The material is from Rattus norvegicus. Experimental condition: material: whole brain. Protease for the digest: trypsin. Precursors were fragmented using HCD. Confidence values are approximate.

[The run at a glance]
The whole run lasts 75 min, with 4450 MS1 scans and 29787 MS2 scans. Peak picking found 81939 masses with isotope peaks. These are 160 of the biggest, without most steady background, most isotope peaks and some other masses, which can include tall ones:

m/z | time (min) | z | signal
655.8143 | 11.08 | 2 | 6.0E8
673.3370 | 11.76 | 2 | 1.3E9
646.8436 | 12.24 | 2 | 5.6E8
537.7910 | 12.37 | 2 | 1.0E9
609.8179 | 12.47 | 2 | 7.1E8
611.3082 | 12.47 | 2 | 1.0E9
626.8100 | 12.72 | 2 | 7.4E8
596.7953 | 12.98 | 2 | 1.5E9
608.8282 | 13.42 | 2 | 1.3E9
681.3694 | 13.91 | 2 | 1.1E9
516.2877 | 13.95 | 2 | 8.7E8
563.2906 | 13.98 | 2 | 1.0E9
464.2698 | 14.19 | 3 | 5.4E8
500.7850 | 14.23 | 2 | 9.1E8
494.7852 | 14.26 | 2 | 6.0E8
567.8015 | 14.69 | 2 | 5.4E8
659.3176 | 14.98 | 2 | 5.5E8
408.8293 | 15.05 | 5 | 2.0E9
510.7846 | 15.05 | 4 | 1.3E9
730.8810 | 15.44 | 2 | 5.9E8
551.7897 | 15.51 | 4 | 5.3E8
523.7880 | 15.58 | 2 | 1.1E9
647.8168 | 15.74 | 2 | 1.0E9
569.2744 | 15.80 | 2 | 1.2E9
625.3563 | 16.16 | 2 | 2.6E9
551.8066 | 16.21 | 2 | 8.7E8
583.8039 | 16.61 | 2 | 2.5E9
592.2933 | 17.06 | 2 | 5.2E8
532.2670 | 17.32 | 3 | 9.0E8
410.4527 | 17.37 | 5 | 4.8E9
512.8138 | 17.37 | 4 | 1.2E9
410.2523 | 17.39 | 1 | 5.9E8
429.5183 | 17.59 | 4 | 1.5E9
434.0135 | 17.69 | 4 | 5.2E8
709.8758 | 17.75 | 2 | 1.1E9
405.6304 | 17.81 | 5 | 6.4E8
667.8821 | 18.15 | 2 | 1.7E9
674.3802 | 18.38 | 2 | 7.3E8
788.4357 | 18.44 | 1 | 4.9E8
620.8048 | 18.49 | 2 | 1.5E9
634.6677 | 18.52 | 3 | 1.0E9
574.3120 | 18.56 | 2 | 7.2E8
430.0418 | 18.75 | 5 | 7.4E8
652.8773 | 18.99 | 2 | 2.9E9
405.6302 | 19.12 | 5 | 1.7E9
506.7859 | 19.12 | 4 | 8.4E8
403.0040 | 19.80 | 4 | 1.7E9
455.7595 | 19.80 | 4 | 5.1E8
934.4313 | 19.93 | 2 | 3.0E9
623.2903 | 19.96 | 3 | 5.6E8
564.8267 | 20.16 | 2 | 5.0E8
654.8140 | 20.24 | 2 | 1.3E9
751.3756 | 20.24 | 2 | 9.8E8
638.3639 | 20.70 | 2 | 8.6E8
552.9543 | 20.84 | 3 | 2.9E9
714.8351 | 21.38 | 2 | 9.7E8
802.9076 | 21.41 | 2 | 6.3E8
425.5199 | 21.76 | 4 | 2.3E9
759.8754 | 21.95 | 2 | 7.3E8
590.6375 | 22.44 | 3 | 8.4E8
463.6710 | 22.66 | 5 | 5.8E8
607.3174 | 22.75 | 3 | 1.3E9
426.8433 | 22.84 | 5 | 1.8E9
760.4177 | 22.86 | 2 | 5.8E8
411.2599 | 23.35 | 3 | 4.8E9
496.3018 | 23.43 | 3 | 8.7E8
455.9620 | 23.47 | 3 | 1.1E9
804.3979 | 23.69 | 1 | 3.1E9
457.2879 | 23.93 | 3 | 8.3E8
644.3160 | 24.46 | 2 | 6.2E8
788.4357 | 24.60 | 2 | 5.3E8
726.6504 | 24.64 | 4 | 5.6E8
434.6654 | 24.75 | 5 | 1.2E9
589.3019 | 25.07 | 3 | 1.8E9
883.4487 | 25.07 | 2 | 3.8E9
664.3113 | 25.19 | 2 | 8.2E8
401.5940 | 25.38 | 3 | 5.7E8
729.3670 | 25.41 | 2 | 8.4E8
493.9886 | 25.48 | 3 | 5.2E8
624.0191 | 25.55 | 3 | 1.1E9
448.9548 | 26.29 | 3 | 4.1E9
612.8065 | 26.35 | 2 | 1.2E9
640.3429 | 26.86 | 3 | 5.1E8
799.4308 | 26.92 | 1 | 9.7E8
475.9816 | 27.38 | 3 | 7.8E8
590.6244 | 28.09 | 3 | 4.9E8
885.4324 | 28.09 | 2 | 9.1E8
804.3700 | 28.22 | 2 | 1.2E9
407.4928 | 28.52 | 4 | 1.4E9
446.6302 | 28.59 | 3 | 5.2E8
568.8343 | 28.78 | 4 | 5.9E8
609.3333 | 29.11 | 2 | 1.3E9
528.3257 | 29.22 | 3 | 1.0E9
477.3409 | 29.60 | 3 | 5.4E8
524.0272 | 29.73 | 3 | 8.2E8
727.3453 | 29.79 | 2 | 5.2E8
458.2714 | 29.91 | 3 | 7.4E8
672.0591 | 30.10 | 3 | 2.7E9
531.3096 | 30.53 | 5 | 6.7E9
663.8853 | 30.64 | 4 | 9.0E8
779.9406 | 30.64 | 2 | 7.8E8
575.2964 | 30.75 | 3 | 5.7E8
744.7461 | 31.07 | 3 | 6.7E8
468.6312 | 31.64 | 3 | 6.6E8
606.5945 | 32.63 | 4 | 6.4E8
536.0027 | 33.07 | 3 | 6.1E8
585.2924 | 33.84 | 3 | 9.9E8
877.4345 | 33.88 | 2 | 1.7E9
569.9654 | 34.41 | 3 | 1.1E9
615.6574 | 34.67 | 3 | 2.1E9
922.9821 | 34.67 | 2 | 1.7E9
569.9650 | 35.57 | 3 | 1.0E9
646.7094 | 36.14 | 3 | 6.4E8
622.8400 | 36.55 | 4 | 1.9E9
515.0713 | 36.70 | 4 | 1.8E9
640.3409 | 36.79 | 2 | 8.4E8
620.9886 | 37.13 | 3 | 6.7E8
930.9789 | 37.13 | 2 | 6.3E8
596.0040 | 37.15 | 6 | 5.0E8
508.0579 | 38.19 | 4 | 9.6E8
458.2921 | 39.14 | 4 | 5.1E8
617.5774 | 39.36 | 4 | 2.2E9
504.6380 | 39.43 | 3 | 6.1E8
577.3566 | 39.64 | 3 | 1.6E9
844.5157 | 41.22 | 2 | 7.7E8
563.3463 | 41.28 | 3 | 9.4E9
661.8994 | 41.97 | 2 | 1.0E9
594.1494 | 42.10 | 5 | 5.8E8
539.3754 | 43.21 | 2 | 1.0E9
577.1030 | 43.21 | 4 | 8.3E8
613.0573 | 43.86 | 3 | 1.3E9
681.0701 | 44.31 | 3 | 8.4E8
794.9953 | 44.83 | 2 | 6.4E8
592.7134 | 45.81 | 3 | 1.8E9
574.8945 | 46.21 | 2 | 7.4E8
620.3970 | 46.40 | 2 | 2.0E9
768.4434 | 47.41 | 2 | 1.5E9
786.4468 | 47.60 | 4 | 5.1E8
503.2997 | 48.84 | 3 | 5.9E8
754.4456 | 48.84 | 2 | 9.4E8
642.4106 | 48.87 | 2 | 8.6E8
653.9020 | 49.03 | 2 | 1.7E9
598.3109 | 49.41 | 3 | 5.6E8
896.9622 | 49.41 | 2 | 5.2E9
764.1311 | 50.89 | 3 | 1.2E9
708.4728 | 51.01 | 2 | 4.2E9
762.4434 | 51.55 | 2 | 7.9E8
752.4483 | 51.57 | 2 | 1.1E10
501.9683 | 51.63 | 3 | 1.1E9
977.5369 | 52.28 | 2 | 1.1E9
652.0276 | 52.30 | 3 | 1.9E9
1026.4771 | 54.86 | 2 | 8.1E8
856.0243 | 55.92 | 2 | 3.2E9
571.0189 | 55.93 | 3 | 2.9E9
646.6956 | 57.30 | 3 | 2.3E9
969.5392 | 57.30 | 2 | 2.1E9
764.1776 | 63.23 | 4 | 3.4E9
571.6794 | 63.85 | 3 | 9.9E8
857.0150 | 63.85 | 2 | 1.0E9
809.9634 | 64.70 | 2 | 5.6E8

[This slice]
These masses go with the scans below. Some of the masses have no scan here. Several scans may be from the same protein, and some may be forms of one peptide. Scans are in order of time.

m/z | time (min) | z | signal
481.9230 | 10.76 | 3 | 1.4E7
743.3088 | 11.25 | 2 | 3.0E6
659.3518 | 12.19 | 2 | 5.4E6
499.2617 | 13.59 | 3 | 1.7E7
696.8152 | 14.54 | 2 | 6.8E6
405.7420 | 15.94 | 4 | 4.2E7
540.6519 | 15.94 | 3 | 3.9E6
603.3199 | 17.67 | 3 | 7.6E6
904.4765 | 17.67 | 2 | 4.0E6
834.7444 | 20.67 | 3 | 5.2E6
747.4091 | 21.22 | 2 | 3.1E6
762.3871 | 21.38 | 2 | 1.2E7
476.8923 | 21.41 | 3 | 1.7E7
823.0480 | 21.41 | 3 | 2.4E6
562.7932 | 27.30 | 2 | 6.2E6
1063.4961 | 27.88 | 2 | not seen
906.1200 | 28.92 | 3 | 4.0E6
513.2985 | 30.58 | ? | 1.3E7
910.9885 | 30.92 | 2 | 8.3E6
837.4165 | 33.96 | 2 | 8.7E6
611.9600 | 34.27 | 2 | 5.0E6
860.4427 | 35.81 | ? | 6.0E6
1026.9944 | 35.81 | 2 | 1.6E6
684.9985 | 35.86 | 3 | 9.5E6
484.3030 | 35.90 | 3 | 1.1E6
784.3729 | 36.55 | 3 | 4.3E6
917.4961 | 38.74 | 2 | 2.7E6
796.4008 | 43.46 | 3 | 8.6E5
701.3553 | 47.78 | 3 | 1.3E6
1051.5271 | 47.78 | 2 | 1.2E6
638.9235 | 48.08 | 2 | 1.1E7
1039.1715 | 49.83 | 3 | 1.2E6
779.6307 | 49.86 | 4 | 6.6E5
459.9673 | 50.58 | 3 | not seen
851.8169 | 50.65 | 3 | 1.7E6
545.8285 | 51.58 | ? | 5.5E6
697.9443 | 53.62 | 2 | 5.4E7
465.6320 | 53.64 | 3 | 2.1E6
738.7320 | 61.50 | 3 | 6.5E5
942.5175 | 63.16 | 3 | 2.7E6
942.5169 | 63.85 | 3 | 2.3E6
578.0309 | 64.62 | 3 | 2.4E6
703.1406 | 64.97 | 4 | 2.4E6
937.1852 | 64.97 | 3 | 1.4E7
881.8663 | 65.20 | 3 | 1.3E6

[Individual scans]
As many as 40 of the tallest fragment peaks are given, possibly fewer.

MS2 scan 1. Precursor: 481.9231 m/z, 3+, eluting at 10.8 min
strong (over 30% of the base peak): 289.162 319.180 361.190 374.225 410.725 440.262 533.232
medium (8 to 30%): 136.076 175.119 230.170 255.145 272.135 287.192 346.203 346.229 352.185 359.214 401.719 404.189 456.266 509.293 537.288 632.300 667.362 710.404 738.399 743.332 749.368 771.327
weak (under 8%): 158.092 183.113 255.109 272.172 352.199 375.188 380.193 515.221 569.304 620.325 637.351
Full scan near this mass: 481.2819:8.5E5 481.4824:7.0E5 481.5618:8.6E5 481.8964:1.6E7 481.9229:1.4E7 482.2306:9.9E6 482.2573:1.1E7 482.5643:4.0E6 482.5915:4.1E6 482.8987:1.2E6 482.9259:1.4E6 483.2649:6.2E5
Identified fragments:
158.09,y1-NH3
175.12,y1
230.17,intact tag
255.15,y2-NH3
272.17,y2
359.21,b1
440.26,y4
456.27,b2
569.30,y5
667.36,b5
710.40,a6
738.40,b6
Possible peptides:
1) [+229.1629]-EPPGGAHEPAPR (99%)
Source protein: Voltage-dependent P/Q-type calcium channel subunit alpha (Cacna1a, A0A8I6B516)

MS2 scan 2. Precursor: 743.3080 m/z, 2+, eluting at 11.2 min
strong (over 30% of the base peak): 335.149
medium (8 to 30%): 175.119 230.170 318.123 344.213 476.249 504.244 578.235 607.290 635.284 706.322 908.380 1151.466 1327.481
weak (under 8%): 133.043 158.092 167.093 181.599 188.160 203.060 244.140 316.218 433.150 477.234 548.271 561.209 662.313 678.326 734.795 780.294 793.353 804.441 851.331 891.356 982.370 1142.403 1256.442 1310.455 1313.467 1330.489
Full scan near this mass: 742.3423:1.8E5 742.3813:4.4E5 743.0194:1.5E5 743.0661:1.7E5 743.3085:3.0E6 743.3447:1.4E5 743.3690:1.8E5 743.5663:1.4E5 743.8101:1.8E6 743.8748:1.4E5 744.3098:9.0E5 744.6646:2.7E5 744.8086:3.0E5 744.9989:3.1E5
Identified fragments:
133.04,imm C(cam)
158.09,y1-NH3
175.12,y1
230.17,intact tag
316.22,a1
318.12,y2-NH3
335.15,y2
344.21,b1
433.15,y3-NH3
476.25,a2
504.24,b2
561.21,y4-NH3
578.24,y4
607.29,a3
635.28,b3
678.33,a4
706.32,b4
734.80,prec-NH3(2+)
780.29,y6
793.35,b5
851.33,y7
891.36,b6-NH3
908.38,b6
982.37,y8
1142.40,y9
1151.47,b8
Possible peptides:
1) [+229.1629]-NC[+57.0215]MASDQDC[+57.0215]R (99%)
Source protein: Dual serine/threonine and tyrosine protein kinase (Dstyk, Q6XUX2)

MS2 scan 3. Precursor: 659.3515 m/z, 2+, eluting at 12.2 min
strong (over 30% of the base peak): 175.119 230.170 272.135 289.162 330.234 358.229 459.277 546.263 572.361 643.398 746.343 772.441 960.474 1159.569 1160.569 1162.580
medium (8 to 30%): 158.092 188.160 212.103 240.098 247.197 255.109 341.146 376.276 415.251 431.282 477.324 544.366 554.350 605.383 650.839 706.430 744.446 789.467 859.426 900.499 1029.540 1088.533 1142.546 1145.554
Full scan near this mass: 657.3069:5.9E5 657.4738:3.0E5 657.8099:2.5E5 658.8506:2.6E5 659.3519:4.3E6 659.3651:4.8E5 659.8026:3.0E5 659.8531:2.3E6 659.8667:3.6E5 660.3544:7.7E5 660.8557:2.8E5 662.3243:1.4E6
Identified fragments:
158.09,y1-NH3
175.12,y1
230.17,intact tag
272.14,y2-NH3
289.16,y2
330.23,a1
358.23,b1
431.28,a2
459.28,b2
544.37,a3
546.26,y4
554.35,b3-H2O
572.36,b3
643.40,b4
650.84,prec-NH3(2+)
744.45,a5
746.34,y6
772.44,b5
859.43,y7
900.50,b6
960.47,y8
1029.54,b7
Possible peptides:
1) [+229.1629]-QTIAEQENR (99%)
Source protein: A-kinase anchoring protein 9 (Akap9, A0A0G2K548)

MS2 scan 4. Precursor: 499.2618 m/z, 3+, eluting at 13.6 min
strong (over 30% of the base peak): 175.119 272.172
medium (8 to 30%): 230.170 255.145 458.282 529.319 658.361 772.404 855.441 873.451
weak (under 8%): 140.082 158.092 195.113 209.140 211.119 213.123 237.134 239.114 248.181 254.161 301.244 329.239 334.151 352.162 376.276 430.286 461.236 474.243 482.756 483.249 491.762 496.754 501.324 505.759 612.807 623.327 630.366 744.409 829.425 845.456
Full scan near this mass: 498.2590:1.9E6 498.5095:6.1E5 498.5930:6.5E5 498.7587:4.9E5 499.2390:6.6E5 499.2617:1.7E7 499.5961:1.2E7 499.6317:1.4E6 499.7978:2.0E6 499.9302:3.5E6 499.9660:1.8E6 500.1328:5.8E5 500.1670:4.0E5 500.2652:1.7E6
Identified fragments:
158.09,y1-NH3
175.12,y1
209.14,internal-HV-CO
211.12,internal-TH-CO
230.17,intact tag
237.13,internal-HV
239.11,internal-TH
254.16,y2-H2O
255.15,y2-NH3
272.17,y2
301.24,a1
329.24,b1
352.16,internal-HVD
430.29,a2
458.28,b2
496.75,b7-H2O(2+)
501.32,a3
505.76,b7(2+)
529.32,b3
612.81,b9(2+)
623.33,y5
630.37,a4
658.36,b4
744.41,a5
772.40,b5
845.46,a6
855.44,b6-H2O
873.45,b6
Possible peptides:
1) [+229.1629]-VEAENTHVDPR (99%)
Source protein: Cadherin 10 (Cdh10, F1LR98)

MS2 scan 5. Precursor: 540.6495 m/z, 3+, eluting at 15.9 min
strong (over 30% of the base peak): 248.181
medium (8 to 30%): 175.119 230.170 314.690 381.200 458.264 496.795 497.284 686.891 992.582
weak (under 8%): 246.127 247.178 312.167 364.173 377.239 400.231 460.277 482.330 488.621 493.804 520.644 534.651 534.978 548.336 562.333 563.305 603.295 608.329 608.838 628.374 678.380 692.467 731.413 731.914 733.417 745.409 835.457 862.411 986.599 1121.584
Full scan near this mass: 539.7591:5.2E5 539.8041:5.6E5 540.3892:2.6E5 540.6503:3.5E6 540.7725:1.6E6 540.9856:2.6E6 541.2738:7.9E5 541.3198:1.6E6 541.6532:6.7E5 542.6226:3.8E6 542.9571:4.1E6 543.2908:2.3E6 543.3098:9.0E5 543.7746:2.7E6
Identified fragments:
175.12,y1
230.17,intact tag
312.17,y3-NH3
400.23,y4
482.33,b2-NH3
493.80,b6(2+)
497.28,y5
534.65,prec-H2O(3+)
534.98,prec-NH3(3+)
562.33,b7(2+)
692.47,b4-NH3
986.60,b6
1121.58,y10
Possible peptides:
1) [+229.1629]-LRPLYNHPAGPR (90%)
Source protein: Mitochondrial pyruvate carrier 2 (Mpc2, P38718)

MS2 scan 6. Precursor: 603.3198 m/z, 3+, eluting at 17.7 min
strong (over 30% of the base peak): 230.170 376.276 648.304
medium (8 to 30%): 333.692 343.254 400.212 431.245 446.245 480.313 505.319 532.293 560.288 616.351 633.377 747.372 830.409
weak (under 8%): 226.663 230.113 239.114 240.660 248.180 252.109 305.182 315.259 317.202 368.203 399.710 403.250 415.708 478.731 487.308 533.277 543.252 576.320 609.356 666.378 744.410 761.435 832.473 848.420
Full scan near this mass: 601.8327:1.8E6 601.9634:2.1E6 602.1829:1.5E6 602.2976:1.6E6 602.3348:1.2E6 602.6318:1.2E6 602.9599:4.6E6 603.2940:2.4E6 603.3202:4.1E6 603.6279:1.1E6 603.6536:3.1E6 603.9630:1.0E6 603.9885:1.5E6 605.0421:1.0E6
Identified fragments:
230.11,internal-TQ
230.17,intact tag
376.28,y1
446.25,b2
487.31,y2-H2O
505.32,y2
533.28,b3
616.35,y3-NH3
633.38,y3
648.30,b4
744.41,y4-NH3
747.37,b5
761.44,y4
830.41,b6-H2O
832.47,y5
848.42,b6
Possible peptides:
1) [+229.1629]-TDSDVTQAQQEK[+229.1629] (99%)
Source protein: Angel homolog 2 (Angel2, F1LT13)

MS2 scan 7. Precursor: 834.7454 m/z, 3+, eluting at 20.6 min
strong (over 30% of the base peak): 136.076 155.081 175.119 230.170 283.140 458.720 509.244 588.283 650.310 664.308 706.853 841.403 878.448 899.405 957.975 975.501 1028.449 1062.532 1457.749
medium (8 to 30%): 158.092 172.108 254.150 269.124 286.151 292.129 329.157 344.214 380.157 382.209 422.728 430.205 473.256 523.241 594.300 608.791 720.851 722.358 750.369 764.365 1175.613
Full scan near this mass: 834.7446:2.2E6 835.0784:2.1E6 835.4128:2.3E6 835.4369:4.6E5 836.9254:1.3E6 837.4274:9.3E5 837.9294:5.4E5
Identified fragments:
136.08,imm Y
155.08,internal-PG
158.09,y1-NH3
175.12,y1
230.17,intact tag
254.15,internal-PGV
283.14,internal-PGQ
286.15,y2-NH3
292.13,internal-QY
329.16,internal-DGR
344.21,b1
382.21,internal-PGVQ
458.72,b6(2+)
473.26,b2
523.24,b7(2+)
588.28,b3
594.30,y4
664.31,b10(2+)
720.85,b11(2+)
722.36,y5
764.37,b12(2+)
841.40,b14(2+)
878.45,y7
899.41,b6-NH3
957.98,y17(2+)
975.50,y8
1028.45,b7-NH3
1062.53,y9
1175.61,y10
1457.75,y13
Possible peptides:
1) [+229.1629]-NEDGRDEPGQLSPGVQYQQR (99%)
Source protein: Cyclin-dependent kinase 18 (Cdk18, O35832)

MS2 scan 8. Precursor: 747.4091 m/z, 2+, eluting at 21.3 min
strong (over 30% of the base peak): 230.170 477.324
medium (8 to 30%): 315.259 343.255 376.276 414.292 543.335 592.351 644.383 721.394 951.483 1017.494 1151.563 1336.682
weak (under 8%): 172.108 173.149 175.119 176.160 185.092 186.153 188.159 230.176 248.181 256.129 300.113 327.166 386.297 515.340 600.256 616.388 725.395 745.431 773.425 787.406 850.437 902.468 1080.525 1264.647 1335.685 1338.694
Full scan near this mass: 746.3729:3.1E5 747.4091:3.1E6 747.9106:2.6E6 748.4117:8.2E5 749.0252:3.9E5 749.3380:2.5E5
Identified fragments:
230.17,intact tag
315.26,a1
343.26,b1
376.28,y1
386.30,a2
414.29,b2
477.32,y2
515.34,a3
543.34,b3
592.35,y3
616.39,a4
644.38,b4
721.39,y4
745.43,a5
773.43,b5
850.44,y5
902.47,b6
951.48,y6
1017.49,b7
1080.53,y7
1151.56,y8
Possible peptides:
1) [+229.1629]-IAETEEDTK[+229.1629] (99%)
Source protein: FERM and PDZ domain-containing protein 4 (Frmpd4, A0A8I6ALA6)

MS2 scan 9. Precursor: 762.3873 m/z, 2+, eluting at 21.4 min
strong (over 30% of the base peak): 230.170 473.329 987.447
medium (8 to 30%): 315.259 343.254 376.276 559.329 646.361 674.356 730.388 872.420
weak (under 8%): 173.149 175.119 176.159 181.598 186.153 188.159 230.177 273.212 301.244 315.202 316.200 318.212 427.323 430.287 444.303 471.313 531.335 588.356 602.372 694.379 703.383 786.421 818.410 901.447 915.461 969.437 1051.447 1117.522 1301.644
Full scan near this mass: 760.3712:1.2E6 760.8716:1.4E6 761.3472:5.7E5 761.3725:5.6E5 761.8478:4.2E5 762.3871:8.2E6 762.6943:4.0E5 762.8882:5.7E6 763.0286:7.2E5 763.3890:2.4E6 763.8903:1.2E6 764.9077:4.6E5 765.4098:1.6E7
Identified fragments:
230.17,intact tag
315.26,a1
343.25,b1
376.28,y1
444.30,b2
473.33,y2
531.34,a3
559.33,b3
588.36,y3
646.36,a4
674.36,b4
703.38,y4
730.39,prec-CH4SO(2+)
786.42,y5-CH4SO
872.42,b6-CH4SO
901.45,y6-CH4SO
987.45,b7-CH4SO
1051.45,b7
1117.52,y8-CH4SO
Possible peptides:
1) [+229.1629]-ITDDM[+15.9949]DDPK[+229.1629] (99%)
Source protein: Protein IMPACT (Impact, Q5GFD9)

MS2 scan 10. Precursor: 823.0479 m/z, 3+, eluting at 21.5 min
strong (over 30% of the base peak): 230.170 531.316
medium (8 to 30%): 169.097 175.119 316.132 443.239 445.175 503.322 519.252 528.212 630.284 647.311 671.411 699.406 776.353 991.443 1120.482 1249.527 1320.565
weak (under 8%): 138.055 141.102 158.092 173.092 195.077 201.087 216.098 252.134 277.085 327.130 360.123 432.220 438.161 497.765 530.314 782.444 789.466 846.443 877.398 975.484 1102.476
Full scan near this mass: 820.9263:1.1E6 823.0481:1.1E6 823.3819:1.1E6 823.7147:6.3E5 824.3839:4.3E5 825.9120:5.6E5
Identified fragments:
141.10,internal-PA-CO
158.09,y1-NH3
169.10,internal-PA
173.09,internal-TA
175.12,y1
201.09,internal-AE
216.10,internal-NT
230.17,intact tag
277.09,internal-M[+15.9949]E
316.13,internal-PAM[+15.9949]
432.22,y3
445.18,internal-PAM[+15.9949]E
503.32,a2
519.25,y4
531.32,b2
630.28,y5-NH3
647.31,y5
671.41,a4
699.41,b4
776.35,y6
782.44,b5-CH4SO
846.44,b5
877.40,y7
975.48,b6
991.44,y8
1102.48,y9-H2O
1120.48,y9
1249.53,y10
1320.57,y11
Possible peptides:
1) [+42.0106]-MK[+229.1629]PAM[+15.9949]ETAAEENTEQSQER (99%)
Source protein: Neuronal membrane glycoprotein M6-b (Gpm6b, Q9JJK1)

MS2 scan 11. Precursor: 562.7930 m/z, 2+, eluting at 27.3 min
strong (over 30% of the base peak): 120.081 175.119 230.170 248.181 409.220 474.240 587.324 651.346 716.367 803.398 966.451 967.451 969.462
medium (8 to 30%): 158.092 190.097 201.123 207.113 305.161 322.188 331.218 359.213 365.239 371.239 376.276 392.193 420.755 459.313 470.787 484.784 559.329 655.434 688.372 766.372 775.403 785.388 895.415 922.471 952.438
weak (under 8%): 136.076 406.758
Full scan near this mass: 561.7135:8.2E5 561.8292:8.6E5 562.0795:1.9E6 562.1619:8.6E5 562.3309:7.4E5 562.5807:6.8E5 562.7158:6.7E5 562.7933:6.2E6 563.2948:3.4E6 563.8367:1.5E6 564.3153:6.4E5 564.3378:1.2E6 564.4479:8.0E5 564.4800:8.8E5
Identified fragments:
120.08,imm F
158.09,y1-NH3
175.12,y1
230.17,intact tag
305.16,y2-NH3
322.19,y2
331.22,a1
359.21,b1
392.19,y3-NH3
409.22,y3
474.24,b2
559.33,a3
587.32,b3
651.35,y5
688.37,a4
716.37,b4
766.37,y6
775.40,a5
785.39,b5-H2O
803.40,b5
Possible peptides:
1) [+229.1629]-EDLESFR (99%)
Source protein: Zinc finger protein 483 (Zfp483, A6KDV6)

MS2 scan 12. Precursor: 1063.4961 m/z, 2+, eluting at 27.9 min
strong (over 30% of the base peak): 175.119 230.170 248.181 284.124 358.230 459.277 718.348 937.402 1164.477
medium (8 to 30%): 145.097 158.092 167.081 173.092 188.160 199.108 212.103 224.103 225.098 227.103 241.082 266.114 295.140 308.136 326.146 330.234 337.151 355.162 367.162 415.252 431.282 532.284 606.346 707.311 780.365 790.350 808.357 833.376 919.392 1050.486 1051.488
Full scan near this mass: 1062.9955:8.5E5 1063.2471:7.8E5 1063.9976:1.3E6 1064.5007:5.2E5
Identified fragments:
158.09,y1-NH3
175.12,y1
230.17,intact tag
330.23,a1
358.23,b1
431.28,a2
459.28,b2
532.28,y6
606.35,b3
718.35,y8
833.38,y9
1164.48,y12
Possible peptides:
1) [+229.1629]-QTFLQDSEDDGETAAGGR (90%)
Source protein: Protein IMPACT (Impact, Q5GFD9)

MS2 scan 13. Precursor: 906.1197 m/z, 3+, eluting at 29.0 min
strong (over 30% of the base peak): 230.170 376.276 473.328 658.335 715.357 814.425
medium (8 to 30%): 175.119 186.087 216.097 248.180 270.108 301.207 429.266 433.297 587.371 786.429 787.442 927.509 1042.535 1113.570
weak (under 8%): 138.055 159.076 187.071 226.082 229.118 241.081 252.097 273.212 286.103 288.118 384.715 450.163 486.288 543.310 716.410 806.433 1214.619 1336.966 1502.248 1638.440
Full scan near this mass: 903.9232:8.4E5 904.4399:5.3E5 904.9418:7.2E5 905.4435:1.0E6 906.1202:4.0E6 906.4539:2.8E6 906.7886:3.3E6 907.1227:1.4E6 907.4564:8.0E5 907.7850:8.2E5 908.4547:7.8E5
Identified fragments:
159.08,internal-TG
186.09,internal-QG
187.07,internal-DA
216.10,internal-NT
229.12,internal-LD
230.17,intact tag
270.11,internal-DAT-H2O
273.21,a1
288.12,internal-DAT
301.21,b1
376.28,y1
429.27,b2
473.33,y2
486.29,b3
543.31,b4
587.37,y3
658.34,b5
715.36,b6
716.41,y4
786.43,a7
814.43,b7
927.51,b8
1042.54,b9
1113.57,b10
1214.62,b11
Possible peptides:
1) [+229.1629]-AQGGDGVLDATGEEANTNAENPK[+229.1629] (99%)
Source protein: RNA helicase (Dhx57, A0A0G2JZH9)

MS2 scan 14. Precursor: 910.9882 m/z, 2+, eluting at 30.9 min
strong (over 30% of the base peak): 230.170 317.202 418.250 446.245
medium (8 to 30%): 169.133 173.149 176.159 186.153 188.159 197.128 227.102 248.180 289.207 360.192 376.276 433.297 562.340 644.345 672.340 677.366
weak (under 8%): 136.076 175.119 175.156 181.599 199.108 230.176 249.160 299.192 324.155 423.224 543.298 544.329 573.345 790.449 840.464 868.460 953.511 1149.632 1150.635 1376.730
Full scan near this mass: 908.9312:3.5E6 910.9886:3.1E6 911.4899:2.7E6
Identified fragments:
136.08,imm Y
169.13,internal-PV-CO
197.13,internal-PV
199.11,internal-EP-CO
227.10,internal-EP
230.17,intact tag
289.21,a1
317.20,b1
324.16,internal-PEP
360.19,internal-PVY
376.28,y1
418.25,a2
423.22,internal-PEPV
433.30,y2
446.25,b2
543.30,b3
544.33,y3-H2O
562.34,y3
644.35,a4
672.34,b4
677.37,y4
790.45,y5
840.46,a6
868.46,b6
953.51,y6
1149.63,y8
Possible peptides:
1) [+229.1629]-SEPEPVYIDEGK[+229.1629] (99%)
Source protein: Signal transducing adapter molecule 2 (Stam2, Q5XHY7)

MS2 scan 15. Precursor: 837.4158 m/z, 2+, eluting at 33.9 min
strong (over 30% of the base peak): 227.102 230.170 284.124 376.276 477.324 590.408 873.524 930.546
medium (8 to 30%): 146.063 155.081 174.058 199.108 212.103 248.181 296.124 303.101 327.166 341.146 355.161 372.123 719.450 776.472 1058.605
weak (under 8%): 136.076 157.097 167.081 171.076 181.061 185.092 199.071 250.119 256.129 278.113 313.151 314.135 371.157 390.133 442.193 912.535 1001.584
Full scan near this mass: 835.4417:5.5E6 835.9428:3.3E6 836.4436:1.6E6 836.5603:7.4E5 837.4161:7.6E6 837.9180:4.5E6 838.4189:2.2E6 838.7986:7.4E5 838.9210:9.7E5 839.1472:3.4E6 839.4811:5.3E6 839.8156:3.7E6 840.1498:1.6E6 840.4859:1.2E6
Identified fragments:
146.06,a1
155.08,internal-GP
157.10,internal-SP-CO
167.08,internal-SP-H2O
174.06,b1
185.09,internal-SP
199.11,internal-PE-CO
212.10,internal-GPG
227.10,internal-PE
230.17,intact tag
284.12,internal-PEG
296.12,internal-ESP-H2O
303.10,b2
314.14,internal-ESP
341.15,internal-GPGE
355.16,internal-PEGA
371.16,internal-SPEG
372.12,b3-H2O
376.28,y1
390.13,b3
477.32,y2
590.41,y3
719.45,y4
776.47,y5
873.52,y6
912.54,y7-H2O
930.55,y7
1001.58,y8
1058.61,y9
Possible peptides:
1) [+42.0106]-MESPEGAGPGEITK[+229.1629] (99%)
Source protein: Dysbindin domain-containing protein 1 (Dbndd1, Q5M831)

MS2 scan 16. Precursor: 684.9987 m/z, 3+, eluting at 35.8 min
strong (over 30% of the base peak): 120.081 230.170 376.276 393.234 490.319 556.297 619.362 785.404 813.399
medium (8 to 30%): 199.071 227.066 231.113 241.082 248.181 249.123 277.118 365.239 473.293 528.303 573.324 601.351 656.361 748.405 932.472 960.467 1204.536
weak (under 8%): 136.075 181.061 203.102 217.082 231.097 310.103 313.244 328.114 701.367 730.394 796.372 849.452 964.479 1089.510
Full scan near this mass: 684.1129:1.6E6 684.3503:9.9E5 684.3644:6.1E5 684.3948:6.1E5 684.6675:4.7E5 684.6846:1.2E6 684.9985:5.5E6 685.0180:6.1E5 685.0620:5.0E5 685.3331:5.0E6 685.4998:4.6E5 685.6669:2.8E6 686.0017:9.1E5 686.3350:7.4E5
Identified fragments:
120.08,imm F
136.08,imm Y
199.07,internal-DT-H2O
203.10,internal-TE-CO
217.08,internal-DT
230.17,intact tag
231.10,internal-TE
249.12,internal-EF-CO
277.12,internal-EF
365.24,a1
376.28,y1
393.23,b1
473.29,y2-NH3
490.32,y2
528.30,a2
556.30,b2
601.35,y3-H2O
619.36,y3
656.36,a3
730.39,y4-H2O
748.41,y4
785.40,a4
796.37,b4-NH3
813.40,b4
849.45,y5
932.47,a5
960.47,b5
964.48,y6
1089.51,b6
1204.54,b7
Possible peptides:
1) [+229.1629]-YYQEFEDTEENK[+229.1629] (99%)
Source protein: ADP-ribosylation factor-like protein 2-binding protein (Arl2bp, Q4V8C5)

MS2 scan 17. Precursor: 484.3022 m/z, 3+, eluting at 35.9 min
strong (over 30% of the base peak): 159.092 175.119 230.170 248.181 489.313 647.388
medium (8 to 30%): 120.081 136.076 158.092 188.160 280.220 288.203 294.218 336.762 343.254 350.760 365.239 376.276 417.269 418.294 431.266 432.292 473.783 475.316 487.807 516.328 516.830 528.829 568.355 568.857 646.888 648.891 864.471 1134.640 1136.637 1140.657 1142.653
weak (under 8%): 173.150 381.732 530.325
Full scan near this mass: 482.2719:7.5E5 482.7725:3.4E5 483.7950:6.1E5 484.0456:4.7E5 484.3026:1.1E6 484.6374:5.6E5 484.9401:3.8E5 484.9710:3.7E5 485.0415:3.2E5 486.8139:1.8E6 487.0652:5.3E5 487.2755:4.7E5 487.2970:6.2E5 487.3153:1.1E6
Identified fragments:
136.08,imm Y
158.09,y1-NH3
159.09,imm W
175.12,y1
230.17,intact tag
288.20,y2
294.22,b1(2+)
350.76,b2(2+)
432.29,b3(2+)
489.31,b4(2+)
864.47,y6
Possible peptides:
1) [+229.1629]-K[+229.1629]LYNWLR (99%)
Source protein: SPT6 homolog, histone chaperone and transcription elongation factor (Supt6h, F1LR36)

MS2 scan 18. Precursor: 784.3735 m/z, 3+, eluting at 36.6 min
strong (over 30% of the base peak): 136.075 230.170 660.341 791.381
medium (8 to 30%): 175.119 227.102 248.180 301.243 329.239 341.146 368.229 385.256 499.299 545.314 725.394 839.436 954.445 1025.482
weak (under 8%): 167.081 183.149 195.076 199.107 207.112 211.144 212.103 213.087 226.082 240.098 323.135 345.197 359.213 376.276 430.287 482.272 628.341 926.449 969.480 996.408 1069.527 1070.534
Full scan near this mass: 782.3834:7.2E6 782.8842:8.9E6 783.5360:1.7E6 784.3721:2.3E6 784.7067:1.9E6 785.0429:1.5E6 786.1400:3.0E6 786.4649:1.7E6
Identified fragments:
136.08,imm Y
175.12,y1
183.15,internal-PL-CO
199.11,internal-PE-CO
211.14,internal-PL
212.10,internal-NP
227.10,internal-PE
230.17,intact tag
301.24,a1
323.14,internal-ENP-H2O
329.24,b1
341.15,internal-ENP
368.23,y3-NH3
385.26,y3
430.29,b2
482.27,y4-NH3
499.30,y4
545.31,b3
628.34,y5
660.34,b4
725.39,y6
791.38,b5
839.44,y7
926.45,a6
954.45,b6
1025.48,b7
1069.53,y9
1070.53,y9 13C
Possible peptides:
1) [+229.1629]-VTDDMYAEQTENPENPLR (99%)
Source protein: Glutamine-rich 1 (Qrich1, A0A8I6AW46)

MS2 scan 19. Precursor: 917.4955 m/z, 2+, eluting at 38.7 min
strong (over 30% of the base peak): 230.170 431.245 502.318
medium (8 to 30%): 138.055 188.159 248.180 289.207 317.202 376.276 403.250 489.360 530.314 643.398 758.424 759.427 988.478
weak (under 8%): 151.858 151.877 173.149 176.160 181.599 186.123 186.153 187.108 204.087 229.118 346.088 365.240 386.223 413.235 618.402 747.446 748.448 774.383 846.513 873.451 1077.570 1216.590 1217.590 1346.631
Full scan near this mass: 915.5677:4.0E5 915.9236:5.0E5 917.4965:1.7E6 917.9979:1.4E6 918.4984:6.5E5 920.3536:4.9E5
Identified fragments:
229.12,internal-ID
230.17,intact tag
289.21,a1
317.20,b1
346.09,internal-DDD
376.28,y1
403.25,a2
413.24,b2-H2O
431.25,b2
489.36,y2
502.32,a3
530.31,b3
618.40,y3
643.40,b4
747.45,y4
758.42,b5
846.51,y5
873.45,b6
988.48,b7
1216.59,b9
Possible peptides:
1) [+229.1629]-SNVIDDDVEEIK[+229.1629] (99%)
Source protein: Signal transducing adapter molecule 2 (Stam2, Q5XHY7)

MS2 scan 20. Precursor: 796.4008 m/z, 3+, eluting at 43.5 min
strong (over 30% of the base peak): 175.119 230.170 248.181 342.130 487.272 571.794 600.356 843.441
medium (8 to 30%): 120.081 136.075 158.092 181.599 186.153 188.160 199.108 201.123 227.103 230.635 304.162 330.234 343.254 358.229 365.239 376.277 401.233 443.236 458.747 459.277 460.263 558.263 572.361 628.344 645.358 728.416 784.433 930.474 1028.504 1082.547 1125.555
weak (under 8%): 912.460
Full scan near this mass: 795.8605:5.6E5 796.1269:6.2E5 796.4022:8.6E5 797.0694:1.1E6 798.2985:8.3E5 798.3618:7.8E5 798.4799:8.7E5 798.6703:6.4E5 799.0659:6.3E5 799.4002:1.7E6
Identified fragments:
158.09,y1-NH3
175.12,y1
199.11,internal-PE-CO
201.12,internal-SL
227.10,internal-PE
230.17,intact tag
230.64,y3(2+)
304.16,y2
330.23,a1
342.13,internal-DPE
358.23,b1
401.23,y6(2+)
443.24,y3-NH3
458.75,y7(2+)
459.28,a2
460.26,y3
487.27,b2
558.26,y4-NH3
571.79,y9(2+)
572.36,a3
600.36,b3
728.42,b4
784.43,y6-NH3
843.44,b5
912.46,b6-H2O
930.47,b6
1028.50,y8-NH3
1125.56,y9-NH3
Possible peptides:
1) [+229.1629]-QELQDSLSDPEDILDRER (99%)
Source protein: Zinc finger RNA binding protein 2 (Zfr2, A0A8I5Y1D0)

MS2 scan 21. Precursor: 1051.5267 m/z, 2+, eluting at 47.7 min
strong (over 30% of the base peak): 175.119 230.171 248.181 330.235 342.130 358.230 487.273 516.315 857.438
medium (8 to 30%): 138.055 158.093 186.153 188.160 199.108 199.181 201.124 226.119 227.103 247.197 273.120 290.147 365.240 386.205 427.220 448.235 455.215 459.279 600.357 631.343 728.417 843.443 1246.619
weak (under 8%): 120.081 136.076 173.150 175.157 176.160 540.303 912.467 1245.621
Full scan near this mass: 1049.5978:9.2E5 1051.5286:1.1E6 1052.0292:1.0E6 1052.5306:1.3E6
Against scan 20, the neutral mass is about 285.14 Da lighter. Recurring here: that scan's b1, b2, b3, b4, b5 and y1.
Identified fragments:
158.09,y1-NH3
175.12,y1
199.11,internal-PE-CO
201.12,internal-SL
227.10,internal-PE
230.17,intact tag
273.12,y2-NH3
290.15,y2
330.24,a1
342.13,internal-DPE
358.23,b1
386.21,y3-NH3
455.22,internal-PEDI
459.28,a2
487.27,b2
516.32,y4
600.36,b3
631.34,y5
728.42,b4
843.44,b5
857.44,y7
912.47,b6-H2O
1245.62,b9
1246.62,b9 13C
Possible peptides:
1) [+229.1629]-QELQDSLSDPEDILDR (99%)
Source protein: Zinc finger RNA binding protein 2 (Zfr2, A0A8I5Y1D0)

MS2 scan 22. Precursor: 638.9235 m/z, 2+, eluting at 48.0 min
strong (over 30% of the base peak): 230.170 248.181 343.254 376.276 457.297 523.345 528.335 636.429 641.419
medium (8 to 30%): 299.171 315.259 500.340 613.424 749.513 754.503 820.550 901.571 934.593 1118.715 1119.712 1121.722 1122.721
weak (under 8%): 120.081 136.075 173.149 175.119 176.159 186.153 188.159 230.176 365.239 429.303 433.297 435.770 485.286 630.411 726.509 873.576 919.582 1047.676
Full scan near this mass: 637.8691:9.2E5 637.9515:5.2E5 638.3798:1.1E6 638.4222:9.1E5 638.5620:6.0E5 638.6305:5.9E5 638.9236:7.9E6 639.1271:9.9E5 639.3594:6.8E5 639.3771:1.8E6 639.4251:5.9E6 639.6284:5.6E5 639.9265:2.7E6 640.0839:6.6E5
Identified fragments:
120.08,imm F
230.17,intact tag
299.17,internal-NAI
315.26,a1
343.25,b1
376.28,y1
429.30,a2
457.30,b2
500.34,a3
523.35,y2
528.34,b3
613.42,a4
630.41,prec-NH3(2+)
636.43,y3
641.42,b4
726.51,a5
749.51,y4
754.50,b5
820.55,y5
873.58,a6
901.57,b6
934.59,y6
Possible peptides:
1) [+229.1629]-LNAILFK[+229.1629] (99%)
Source protein: Protein diaphanous homolog 1 (Diaph1, F1M775)

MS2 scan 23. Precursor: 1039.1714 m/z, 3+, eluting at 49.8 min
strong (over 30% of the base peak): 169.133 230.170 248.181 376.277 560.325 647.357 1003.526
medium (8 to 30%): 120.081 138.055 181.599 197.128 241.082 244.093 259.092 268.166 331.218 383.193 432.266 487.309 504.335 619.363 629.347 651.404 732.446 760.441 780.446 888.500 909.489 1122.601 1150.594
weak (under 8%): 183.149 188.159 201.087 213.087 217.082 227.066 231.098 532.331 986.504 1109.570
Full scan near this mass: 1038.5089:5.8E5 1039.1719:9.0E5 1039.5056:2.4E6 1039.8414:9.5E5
Identified fragments:
120.08,imm F
169.13,internal-PV-CO
197.13,internal-PV
201.09,internal-EA
217.08,internal-SE
230.17,intact tag
231.10,internal-EE-CO
241.08,internal-EE-H2O
244.09,internal-QD
259.09,internal-EE
268.17,internal-PVA
331.22,b1
376.28,y1
383.19,internal-PVAD
432.27,b2
487.31,y2-NH3
504.34,y2
532.33,a3
560.33,b3
619.36,a4
629.35,b4-H2O
647.36,b4
651.40,y3
732.45,a5
760.44,b5
780.45,y4
888.50,b6
909.49,y5
986.50,b7-NH3
1003.53,b7
1109.57,y7
1122.60,a8
1150.59,b8
Possible peptides:
1) [+229.1629]-TTQSLQDFPVADSEEEAEEEFQK[+229.1629] (99%)
Source protein: Tuftelin-interacting protein 11 (Tfip11, Q5U2Y6)

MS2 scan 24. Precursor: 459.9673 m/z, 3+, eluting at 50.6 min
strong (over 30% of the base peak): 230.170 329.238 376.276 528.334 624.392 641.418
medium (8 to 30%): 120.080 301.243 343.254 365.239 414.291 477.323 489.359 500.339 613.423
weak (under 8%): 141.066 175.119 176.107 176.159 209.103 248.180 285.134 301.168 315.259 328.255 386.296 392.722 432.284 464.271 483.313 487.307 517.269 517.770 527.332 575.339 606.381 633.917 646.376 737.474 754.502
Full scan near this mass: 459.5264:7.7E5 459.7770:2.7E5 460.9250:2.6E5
Identified fragments:
120.08,imm F
230.17,intact tag
315.26,a1
343.25,b1
376.28,y1
386.30,a2
414.29,b2
477.32,y2
500.34,a3
528.33,b3
606.38,y3-H2O
613.42,a4
624.39,y3
641.42,b4
737.47,y4
754.50,b5
Possible peptides:
1) [+229.1629]-LANILFTK[+229.1629] (99%)
Source protein: NADP-retinol dehydrogenase (Rdh11, Q6TUD3)

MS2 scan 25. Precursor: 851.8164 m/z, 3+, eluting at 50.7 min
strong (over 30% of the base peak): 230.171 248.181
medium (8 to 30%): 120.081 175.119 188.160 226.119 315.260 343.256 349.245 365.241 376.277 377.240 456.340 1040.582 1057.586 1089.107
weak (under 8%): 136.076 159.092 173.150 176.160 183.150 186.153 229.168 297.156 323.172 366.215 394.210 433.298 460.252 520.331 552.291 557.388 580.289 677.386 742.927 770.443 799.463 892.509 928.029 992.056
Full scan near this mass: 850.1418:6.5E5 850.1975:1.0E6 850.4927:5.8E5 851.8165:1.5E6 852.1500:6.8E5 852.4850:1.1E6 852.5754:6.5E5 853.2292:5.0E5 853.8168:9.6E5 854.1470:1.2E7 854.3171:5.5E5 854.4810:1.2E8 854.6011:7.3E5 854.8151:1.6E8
Identified fragments:
120.08,imm F
159.09,imm W
226.12,internal-GPA
230.17,intact tag
297.16,internal-PQA
323.17,internal-PPQ
349.25,a1
376.28,y1
377.24,b1
394.21,internal-PPQA
433.30,y2
520.33,y3
580.29,internal-PPQAW
742.93,y13(2+)
770.44,b5
799.46,y14(2+)
892.51,y15(2+)
928.03,y16(2+)
992.06,y17(2+)
1040.58,y18(2+)
1057.59,y9
1089.11,y19(2+)
Possible peptides:
1) [+229.1629]-FPPQAWLSALRPSGPAQSGK[+229.1629] (99%)
Source protein: Phosphopantothenate--cysteine ligase (Ppcs, D4A6X7)

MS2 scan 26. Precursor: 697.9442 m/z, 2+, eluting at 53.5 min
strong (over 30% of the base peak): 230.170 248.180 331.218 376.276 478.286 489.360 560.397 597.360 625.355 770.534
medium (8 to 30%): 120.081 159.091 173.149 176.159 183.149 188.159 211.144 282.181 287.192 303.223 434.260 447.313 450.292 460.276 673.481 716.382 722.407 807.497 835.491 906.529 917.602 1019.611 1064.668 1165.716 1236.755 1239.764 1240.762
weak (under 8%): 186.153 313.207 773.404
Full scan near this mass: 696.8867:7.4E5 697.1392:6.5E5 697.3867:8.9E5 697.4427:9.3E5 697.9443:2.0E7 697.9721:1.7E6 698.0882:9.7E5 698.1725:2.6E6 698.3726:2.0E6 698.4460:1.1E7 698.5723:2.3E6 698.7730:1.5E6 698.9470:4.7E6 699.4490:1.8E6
Identified fragments:
120.08,imm F
183.15,internal-PL-CO
211.14,internal-PL
230.17,intact tag
282.18,internal-PLA
303.22,a1
331.22,b1
376.28,y1
450.29,a2
460.28,b2-H2O
478.29,b2
489.36,y2
560.40,y3
597.36,a3
625.36,b3
673.48,y4
722.41,b4
770.53,y5
807.50,a5
835.49,b5
906.53,b6
917.60,y6
1019.61,b7
1064.67,y7
Possible peptides:
1) [+229.1629]-TFFPLALK[+229.1629] (99%)
Source protein: Zinc finger C2HC domain-containing protein 1A (Zc2hc1a, A0A8I6AU51)

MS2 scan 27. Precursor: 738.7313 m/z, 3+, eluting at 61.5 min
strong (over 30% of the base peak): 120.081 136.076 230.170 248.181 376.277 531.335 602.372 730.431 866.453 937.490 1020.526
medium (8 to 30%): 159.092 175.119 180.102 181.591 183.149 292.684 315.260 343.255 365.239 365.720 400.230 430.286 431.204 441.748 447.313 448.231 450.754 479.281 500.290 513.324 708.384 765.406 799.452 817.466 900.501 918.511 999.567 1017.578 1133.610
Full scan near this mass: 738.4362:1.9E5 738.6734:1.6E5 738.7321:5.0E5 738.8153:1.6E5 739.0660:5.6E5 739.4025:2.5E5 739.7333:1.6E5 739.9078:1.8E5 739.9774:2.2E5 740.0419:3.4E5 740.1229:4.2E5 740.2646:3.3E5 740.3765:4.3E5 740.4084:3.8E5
Identified fragments:
120.08,imm F
159.09,imm W
175.12,y1
230.17,intact tag
315.26,a1
343.26,b1
430.29,b2
431.20,y3-NH3
448.23,y3
513.32,b3-H2O
531.34,b3
602.37,b4
708.38,y5
730.43,b5
765.41,y6
799.45,b6-H2O
817.47,b6
866.45,y7
900.50,b7-H2O
918.51,b7
937.49,y8
999.57,b8-H2O
1017.58,b8
1020.53,y9-CH4SO
1133.61,y10-CH4SO
Possible peptides:
1) [+229.1629]-LSTAQSTVLM[+15.9949]ATGFIWSR (99%)
Source protein: Mitochondrial pyruvate carrier 2 (Mpc2, P38718)

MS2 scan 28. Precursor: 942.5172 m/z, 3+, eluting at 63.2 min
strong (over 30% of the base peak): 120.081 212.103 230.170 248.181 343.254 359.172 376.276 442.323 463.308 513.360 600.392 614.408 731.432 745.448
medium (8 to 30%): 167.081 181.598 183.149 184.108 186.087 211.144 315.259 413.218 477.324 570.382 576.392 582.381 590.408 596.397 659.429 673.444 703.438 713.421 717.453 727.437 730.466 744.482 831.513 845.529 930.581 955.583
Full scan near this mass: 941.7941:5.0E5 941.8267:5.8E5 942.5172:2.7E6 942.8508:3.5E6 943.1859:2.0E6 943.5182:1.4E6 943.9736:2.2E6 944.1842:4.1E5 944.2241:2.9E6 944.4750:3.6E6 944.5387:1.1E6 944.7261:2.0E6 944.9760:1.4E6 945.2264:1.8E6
Identified fragments:
120.08,imm F
183.15,internal-PL-CO
184.11,internal-PN-CO
186.09,internal-AN
211.14,internal-PL
212.10,internal-PN
230.17,intact tag
315.26,a1
343.25,b1
359.17,internal-PNF
376.28,y1
442.32,b2
463.31,y2
513.36,b3
576.39,y3
596.40,b4-H2O
614.41,b4
659.43,y4-CH4SO
717.45,a5
727.44,b5-H2O
730.47,y5-CH4SO
745.45,b5
831.51,y6-CH4SO
930.58,y7-CH4SO
955.58,b7
Possible peptides:
1) [+229.1629]-LVATMPLFANADPNFVTAM[+15.9949]LSK[+229.1629] (90%)
Source protein: Potassium/sodium hyperpolarization-activated cyclic nucleotide-gated channel 1 (Hcn1, Q9JKB0)

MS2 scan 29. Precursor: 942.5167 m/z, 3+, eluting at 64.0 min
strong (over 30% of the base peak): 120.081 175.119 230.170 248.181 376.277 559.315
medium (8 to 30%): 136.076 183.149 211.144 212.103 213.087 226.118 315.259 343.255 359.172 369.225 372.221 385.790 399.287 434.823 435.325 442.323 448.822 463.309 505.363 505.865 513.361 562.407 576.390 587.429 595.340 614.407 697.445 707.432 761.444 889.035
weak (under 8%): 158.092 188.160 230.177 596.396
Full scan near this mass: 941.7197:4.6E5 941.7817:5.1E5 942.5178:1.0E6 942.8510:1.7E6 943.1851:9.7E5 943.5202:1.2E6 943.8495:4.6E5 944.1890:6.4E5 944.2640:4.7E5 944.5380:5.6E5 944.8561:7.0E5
Same precursor as scan 28. A modification may sit on another residue here, which would move the fragments between the two sites. Recurring here: scan 28's b1, b2, b3, b4, y1, y2 and y3.
Identified fragments:
120.08,imm F
230.17,intact tag
315.26,a1
343.26,b1
359.17,internal-PNF
376.28,y1
442.32,b2
463.31,y2
513.36,b3
576.39,y3
596.40,b4-H2O
614.41,b4
697.45,b5-CH4SO
707.43,y4
761.44,b5
Possible peptides:
1) [+229.1629]-LVATM[+15.9949]PLFANADPNFVTAMLSK[+229.1629] (90%)
Source protein: Potassium/sodium hyperpolarization-activated cyclic nucleotide-gated channel 1 (Hcn1, Q9JKB0)

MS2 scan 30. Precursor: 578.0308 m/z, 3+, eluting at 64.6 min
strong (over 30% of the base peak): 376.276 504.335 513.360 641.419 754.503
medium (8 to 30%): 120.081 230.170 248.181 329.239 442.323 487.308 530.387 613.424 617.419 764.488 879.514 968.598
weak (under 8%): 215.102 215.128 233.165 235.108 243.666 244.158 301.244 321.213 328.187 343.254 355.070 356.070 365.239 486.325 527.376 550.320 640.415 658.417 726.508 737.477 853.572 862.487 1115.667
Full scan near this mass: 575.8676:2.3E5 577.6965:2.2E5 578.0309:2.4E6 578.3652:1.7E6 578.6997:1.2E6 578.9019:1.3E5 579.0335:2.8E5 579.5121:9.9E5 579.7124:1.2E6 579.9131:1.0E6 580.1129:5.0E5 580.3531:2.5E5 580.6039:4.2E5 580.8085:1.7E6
Identified fragments:
120.08,imm F
215.10,internal-VD
230.17,intact tag
244.16,y2-NH3(2+)
301.24,a1
328.19,internal-IVD
329.24,b1
376.28,y1
442.32,b2
486.33,y2-H2O
487.31,y2-NH3
504.34,y2
513.36,b3
613.42,a4
617.42,y3
641.42,b4
726.51,a5
737.48,b5-NH3
754.50,b5
764.49,y4
853.57,b6
862.49,y5-NH3
879.51,y5
968.60,b7
1115.67,b8
Possible peptides:
1) [+229.1629]-VLAQIVDFLQK[+229.1629] (99%)
Source protein: Ubiquitin carboxyl-terminal hydrolase (Usp45, A0A0G2K4S7)

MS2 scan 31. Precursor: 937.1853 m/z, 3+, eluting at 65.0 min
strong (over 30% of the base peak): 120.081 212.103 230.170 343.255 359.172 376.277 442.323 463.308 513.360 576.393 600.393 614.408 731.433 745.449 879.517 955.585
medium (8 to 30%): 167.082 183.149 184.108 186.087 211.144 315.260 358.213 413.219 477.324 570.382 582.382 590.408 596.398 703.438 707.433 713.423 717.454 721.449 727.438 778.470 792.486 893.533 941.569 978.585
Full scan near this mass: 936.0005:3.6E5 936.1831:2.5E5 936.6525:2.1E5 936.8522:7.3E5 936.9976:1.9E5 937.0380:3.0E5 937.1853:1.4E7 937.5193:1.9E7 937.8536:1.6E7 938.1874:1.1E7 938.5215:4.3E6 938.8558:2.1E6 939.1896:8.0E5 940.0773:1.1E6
Relative to scan 29, this peptide measures about 15.99 Da lighter. The peaks in common include scan 29's b1, b2, b3, b4, y1, y2, y3 and y4. Moved by the same mass: scan 29's b5 to 745.45.
Identified fragments:
120.08,imm F
183.15,internal-PL-CO
184.11,internal-PN-CO
186.09,internal-AN
211.14,internal-PL
212.10,internal-PN
230.17,intact tag
315.26,a1
343.26,b1
358.21,internal-PLF
359.17,internal-PNF
376.28,y1
442.32,b2
463.31,y2
513.36,b3
576.39,y3
596.40,b4-H2O
614.41,b4
707.43,y4
717.45,a5
727.44,b5-H2O
745.45,b5
778.47,y5
879.52,y6
955.59,b7
978.59,y7
Possible peptides:
1) [+229.1629]-LVATMPLFANADPNFVTAMLSK[+229.1629] (99%)
Source protein: Potassium/sodium hyperpolarization-activated cyclic nucleotide-gated channel 1 (Hcn1, Q9JKB0)

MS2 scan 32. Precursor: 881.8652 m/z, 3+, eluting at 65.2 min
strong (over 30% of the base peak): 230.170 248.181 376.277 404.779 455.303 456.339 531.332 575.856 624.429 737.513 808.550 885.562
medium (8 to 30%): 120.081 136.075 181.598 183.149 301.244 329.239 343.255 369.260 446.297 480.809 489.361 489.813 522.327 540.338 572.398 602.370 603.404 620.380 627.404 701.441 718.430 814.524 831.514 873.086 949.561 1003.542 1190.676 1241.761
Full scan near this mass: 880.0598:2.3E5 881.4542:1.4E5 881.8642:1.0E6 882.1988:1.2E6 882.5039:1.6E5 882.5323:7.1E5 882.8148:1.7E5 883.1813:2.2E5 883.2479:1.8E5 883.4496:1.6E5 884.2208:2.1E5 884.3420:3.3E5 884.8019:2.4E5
Identified fragments:
230.17,intact tag
343.26,b1
376.28,y1
456.34,b2
489.36,y2
572.40,y3-CH4SO
624.43,b4
701.44,y4-CH4SO
737.51,b5
808.55,b6
814.52,y5-CH4SO
885.56,y6-CH4SO
949.56,y6
1241.76,y10-CH4SO
Possible peptides:
1) [+229.1629]-IIPAIATSTAAVSGLVALEM[+15.9949]IK[+229.1629] (90%)
Source protein: Ubiquitin-like modifier activating enzyme 6 (Uba6, A0ABK0LTY5)

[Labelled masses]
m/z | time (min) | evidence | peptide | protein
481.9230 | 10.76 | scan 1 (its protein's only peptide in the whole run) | [+229.1629]-EPPGGAHEPAPR | Cacna1a (rests on one peptide)
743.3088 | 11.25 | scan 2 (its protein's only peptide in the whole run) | [+229.1629]-NC[+57.0215]MASDQDC[+57.0215]R | Dstyk (rests on one peptide)
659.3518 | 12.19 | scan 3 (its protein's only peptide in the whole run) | [+229.1629]-QTIAEQENR | Akap9 (rests on one peptide)
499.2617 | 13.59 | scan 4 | [+229.1629]-VEAENTHVDPR | Cdh10
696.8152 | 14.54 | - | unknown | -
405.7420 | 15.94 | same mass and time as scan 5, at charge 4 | [+229.1629]-LRPLYNHPAGPR | Mpc2
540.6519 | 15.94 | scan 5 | [+229.1629]-LRPLYNHPAGPR | Mpc2
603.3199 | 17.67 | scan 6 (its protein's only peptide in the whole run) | [+229.1629]-TDSDVTQAQQEK[+229.1629] | Angel2 (rests on one peptide)
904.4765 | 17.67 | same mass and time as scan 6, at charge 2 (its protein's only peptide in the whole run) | [+229.1629]-TDSDVTQAQQEK[+229.1629] | Angel2 (rests on one peptide)
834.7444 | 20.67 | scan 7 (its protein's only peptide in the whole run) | [+229.1629]-NEDGRDEPGQLSPGVQYQQR | Cdk18 (rests on one peptide)
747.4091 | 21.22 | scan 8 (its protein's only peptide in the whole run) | [+229.1629]-IAETEEDTK[+229.1629] | Frmpd4 (rests on one peptide)
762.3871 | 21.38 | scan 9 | [+229.1629]-ITDDM[+15.9949]DDPK[+229.1629] | Impact
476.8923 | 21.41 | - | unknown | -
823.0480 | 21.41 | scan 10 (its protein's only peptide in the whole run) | [+42.0106]-MK[+229.1629]PAM[+15.9949]ETAAEENTEQSQER | Gpm6b (rests on one peptide)
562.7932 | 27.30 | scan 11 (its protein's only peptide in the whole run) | [+229.1629]-EDLESFR | Zfp483 (rests on one peptide)
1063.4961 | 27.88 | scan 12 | [+229.1629]-QTFLQDSEDDGETAAGGR | Impact
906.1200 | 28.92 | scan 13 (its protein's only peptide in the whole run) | [+229.1629]-AQGGDGVLDATGEEANTNAENPK[+229.1629] | Dhx57 (rests on one peptide)
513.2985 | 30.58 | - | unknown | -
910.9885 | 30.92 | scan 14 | [+229.1629]-SEPEPVYIDEGK[+229.1629] | Stam2
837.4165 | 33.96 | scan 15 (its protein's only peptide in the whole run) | [+42.0106]-MESPEGAGPGEITK[+229.1629] | Dbndd1 (rests on one peptide)
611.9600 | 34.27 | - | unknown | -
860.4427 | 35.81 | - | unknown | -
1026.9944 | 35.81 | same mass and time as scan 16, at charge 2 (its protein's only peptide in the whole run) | [+229.1629]-YYQEFEDTEENK[+229.1629] | Arl2bp (rests on one peptide)
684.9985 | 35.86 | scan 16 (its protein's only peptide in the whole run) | [+229.1629]-YYQEFEDTEENK[+229.1629] | Arl2bp (rests on one peptide)
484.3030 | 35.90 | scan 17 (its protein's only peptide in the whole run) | [+229.1629]-K[+229.1629]LYNWLR | Supt6h (rests on one peptide)
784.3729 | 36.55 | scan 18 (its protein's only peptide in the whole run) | [+229.1629]-VTDDMYAEQTENPENPLR | Qrich1 (rests on one peptide)
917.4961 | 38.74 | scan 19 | [+229.1629]-SNVIDDDVEEIK[+229.1629] | Stam2
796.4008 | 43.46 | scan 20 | [+229.1629]-QELQDSLSDPEDILDRER | Zfr2
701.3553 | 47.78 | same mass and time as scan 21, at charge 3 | [+229.1629]-QELQDSLSDPEDILDR | Zfr2
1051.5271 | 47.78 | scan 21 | [+229.1629]-QELQDSLSDPEDILDR | Zfr2
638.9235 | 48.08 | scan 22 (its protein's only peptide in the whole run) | [+229.1629]-LNAILFK[+229.1629] | Diaph1 (rests on one peptide)
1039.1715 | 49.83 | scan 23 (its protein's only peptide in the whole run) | [+229.1629]-TTQSLQDFPVADSEEEAEEEFQK[+229.1629] | Tfip11 (rests on one peptide)
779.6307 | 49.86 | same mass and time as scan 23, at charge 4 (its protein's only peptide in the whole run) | [+229.1629]-TTQSLQDFPVADSEEEAEEEFQK[+229.1629] | Tfip11 (rests on one peptide)
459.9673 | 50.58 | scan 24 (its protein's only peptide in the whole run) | [+229.1629]-LANILFTK[+229.1629] | Rdh11 (rests on one peptide)
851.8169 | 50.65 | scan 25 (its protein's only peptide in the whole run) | [+229.1629]-FPPQAWLSALRPSGPAQSGK[+229.1629] | Ppcs (rests on one peptide)
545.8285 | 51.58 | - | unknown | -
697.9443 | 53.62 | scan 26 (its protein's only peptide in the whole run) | [+229.1629]-TFFPLALK[+229.1629] | Zc2hc1a (rests on one peptide)
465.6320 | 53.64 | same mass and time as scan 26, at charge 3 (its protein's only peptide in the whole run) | [+229.1629]-TFFPLALK[+229.1629] | Zc2hc1a (rests on one peptide)
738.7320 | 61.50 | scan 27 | [+229.1629]-LSTAQSTVLM[+15.9949]ATGFIWSR | Mpc2
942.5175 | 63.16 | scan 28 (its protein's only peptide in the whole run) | [+229.1629]-LVATMPLFANADPNFVTAM[+15.9949]LSK[+229.1629] | Hcn1 (rests on one peptide)
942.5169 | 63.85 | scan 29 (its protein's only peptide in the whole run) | [+229.1629]-LVATM[+15.9949]PLFANADPNFVTAMLSK[+229.1629] | Hcn1 (rests on one peptide)
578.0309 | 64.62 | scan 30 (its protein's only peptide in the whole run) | [+229.1629]-VLAQIVDFLQK[+229.1629] | Usp45 (rests on one peptide)
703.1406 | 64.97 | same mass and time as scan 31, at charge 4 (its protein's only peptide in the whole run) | [+229.1629]-LVATMPLFANADPNFVTAMLSK[+229.1629] | Hcn1 (rests on one peptide)
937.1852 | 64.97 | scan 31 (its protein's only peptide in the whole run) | [+229.1629]-LVATMPLFANADPNFVTAMLSK[+229.1629] | Hcn1 (rests on one peptide)
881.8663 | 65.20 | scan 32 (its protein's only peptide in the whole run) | [+229.1629]-IIPAIATSTAAVSGLVALEM[+15.9949]IK[+229.1629] | Uba6 (rests on one peptide)

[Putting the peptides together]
- Scans 5 and 27: 2 peptides of Mitochondrial pyruvate carrier 2 (Mpc2, P38718). These scans cover residues 28-39 and 67-84 of its 127 residues.
- Scans 9 and 12: 2 peptides of Protein IMPACT (Impact, Q5GFD9). These scans cover residues 41-49 and 228-245 of its 317 residues.
- Scans 14 and 19: 2 peptides of Signal transducing adapter molecule 2 (Stam2, Q5XHY7). These scans cover residues 272-283 and 285-296 of its 523 residues.
- Scans 20 and 21: 2 peptides of Zinc finger RNA binding protein 2 (Zfr2, A0A8I5Y1D0). These scans cover residues 651-668 of its 841 residues.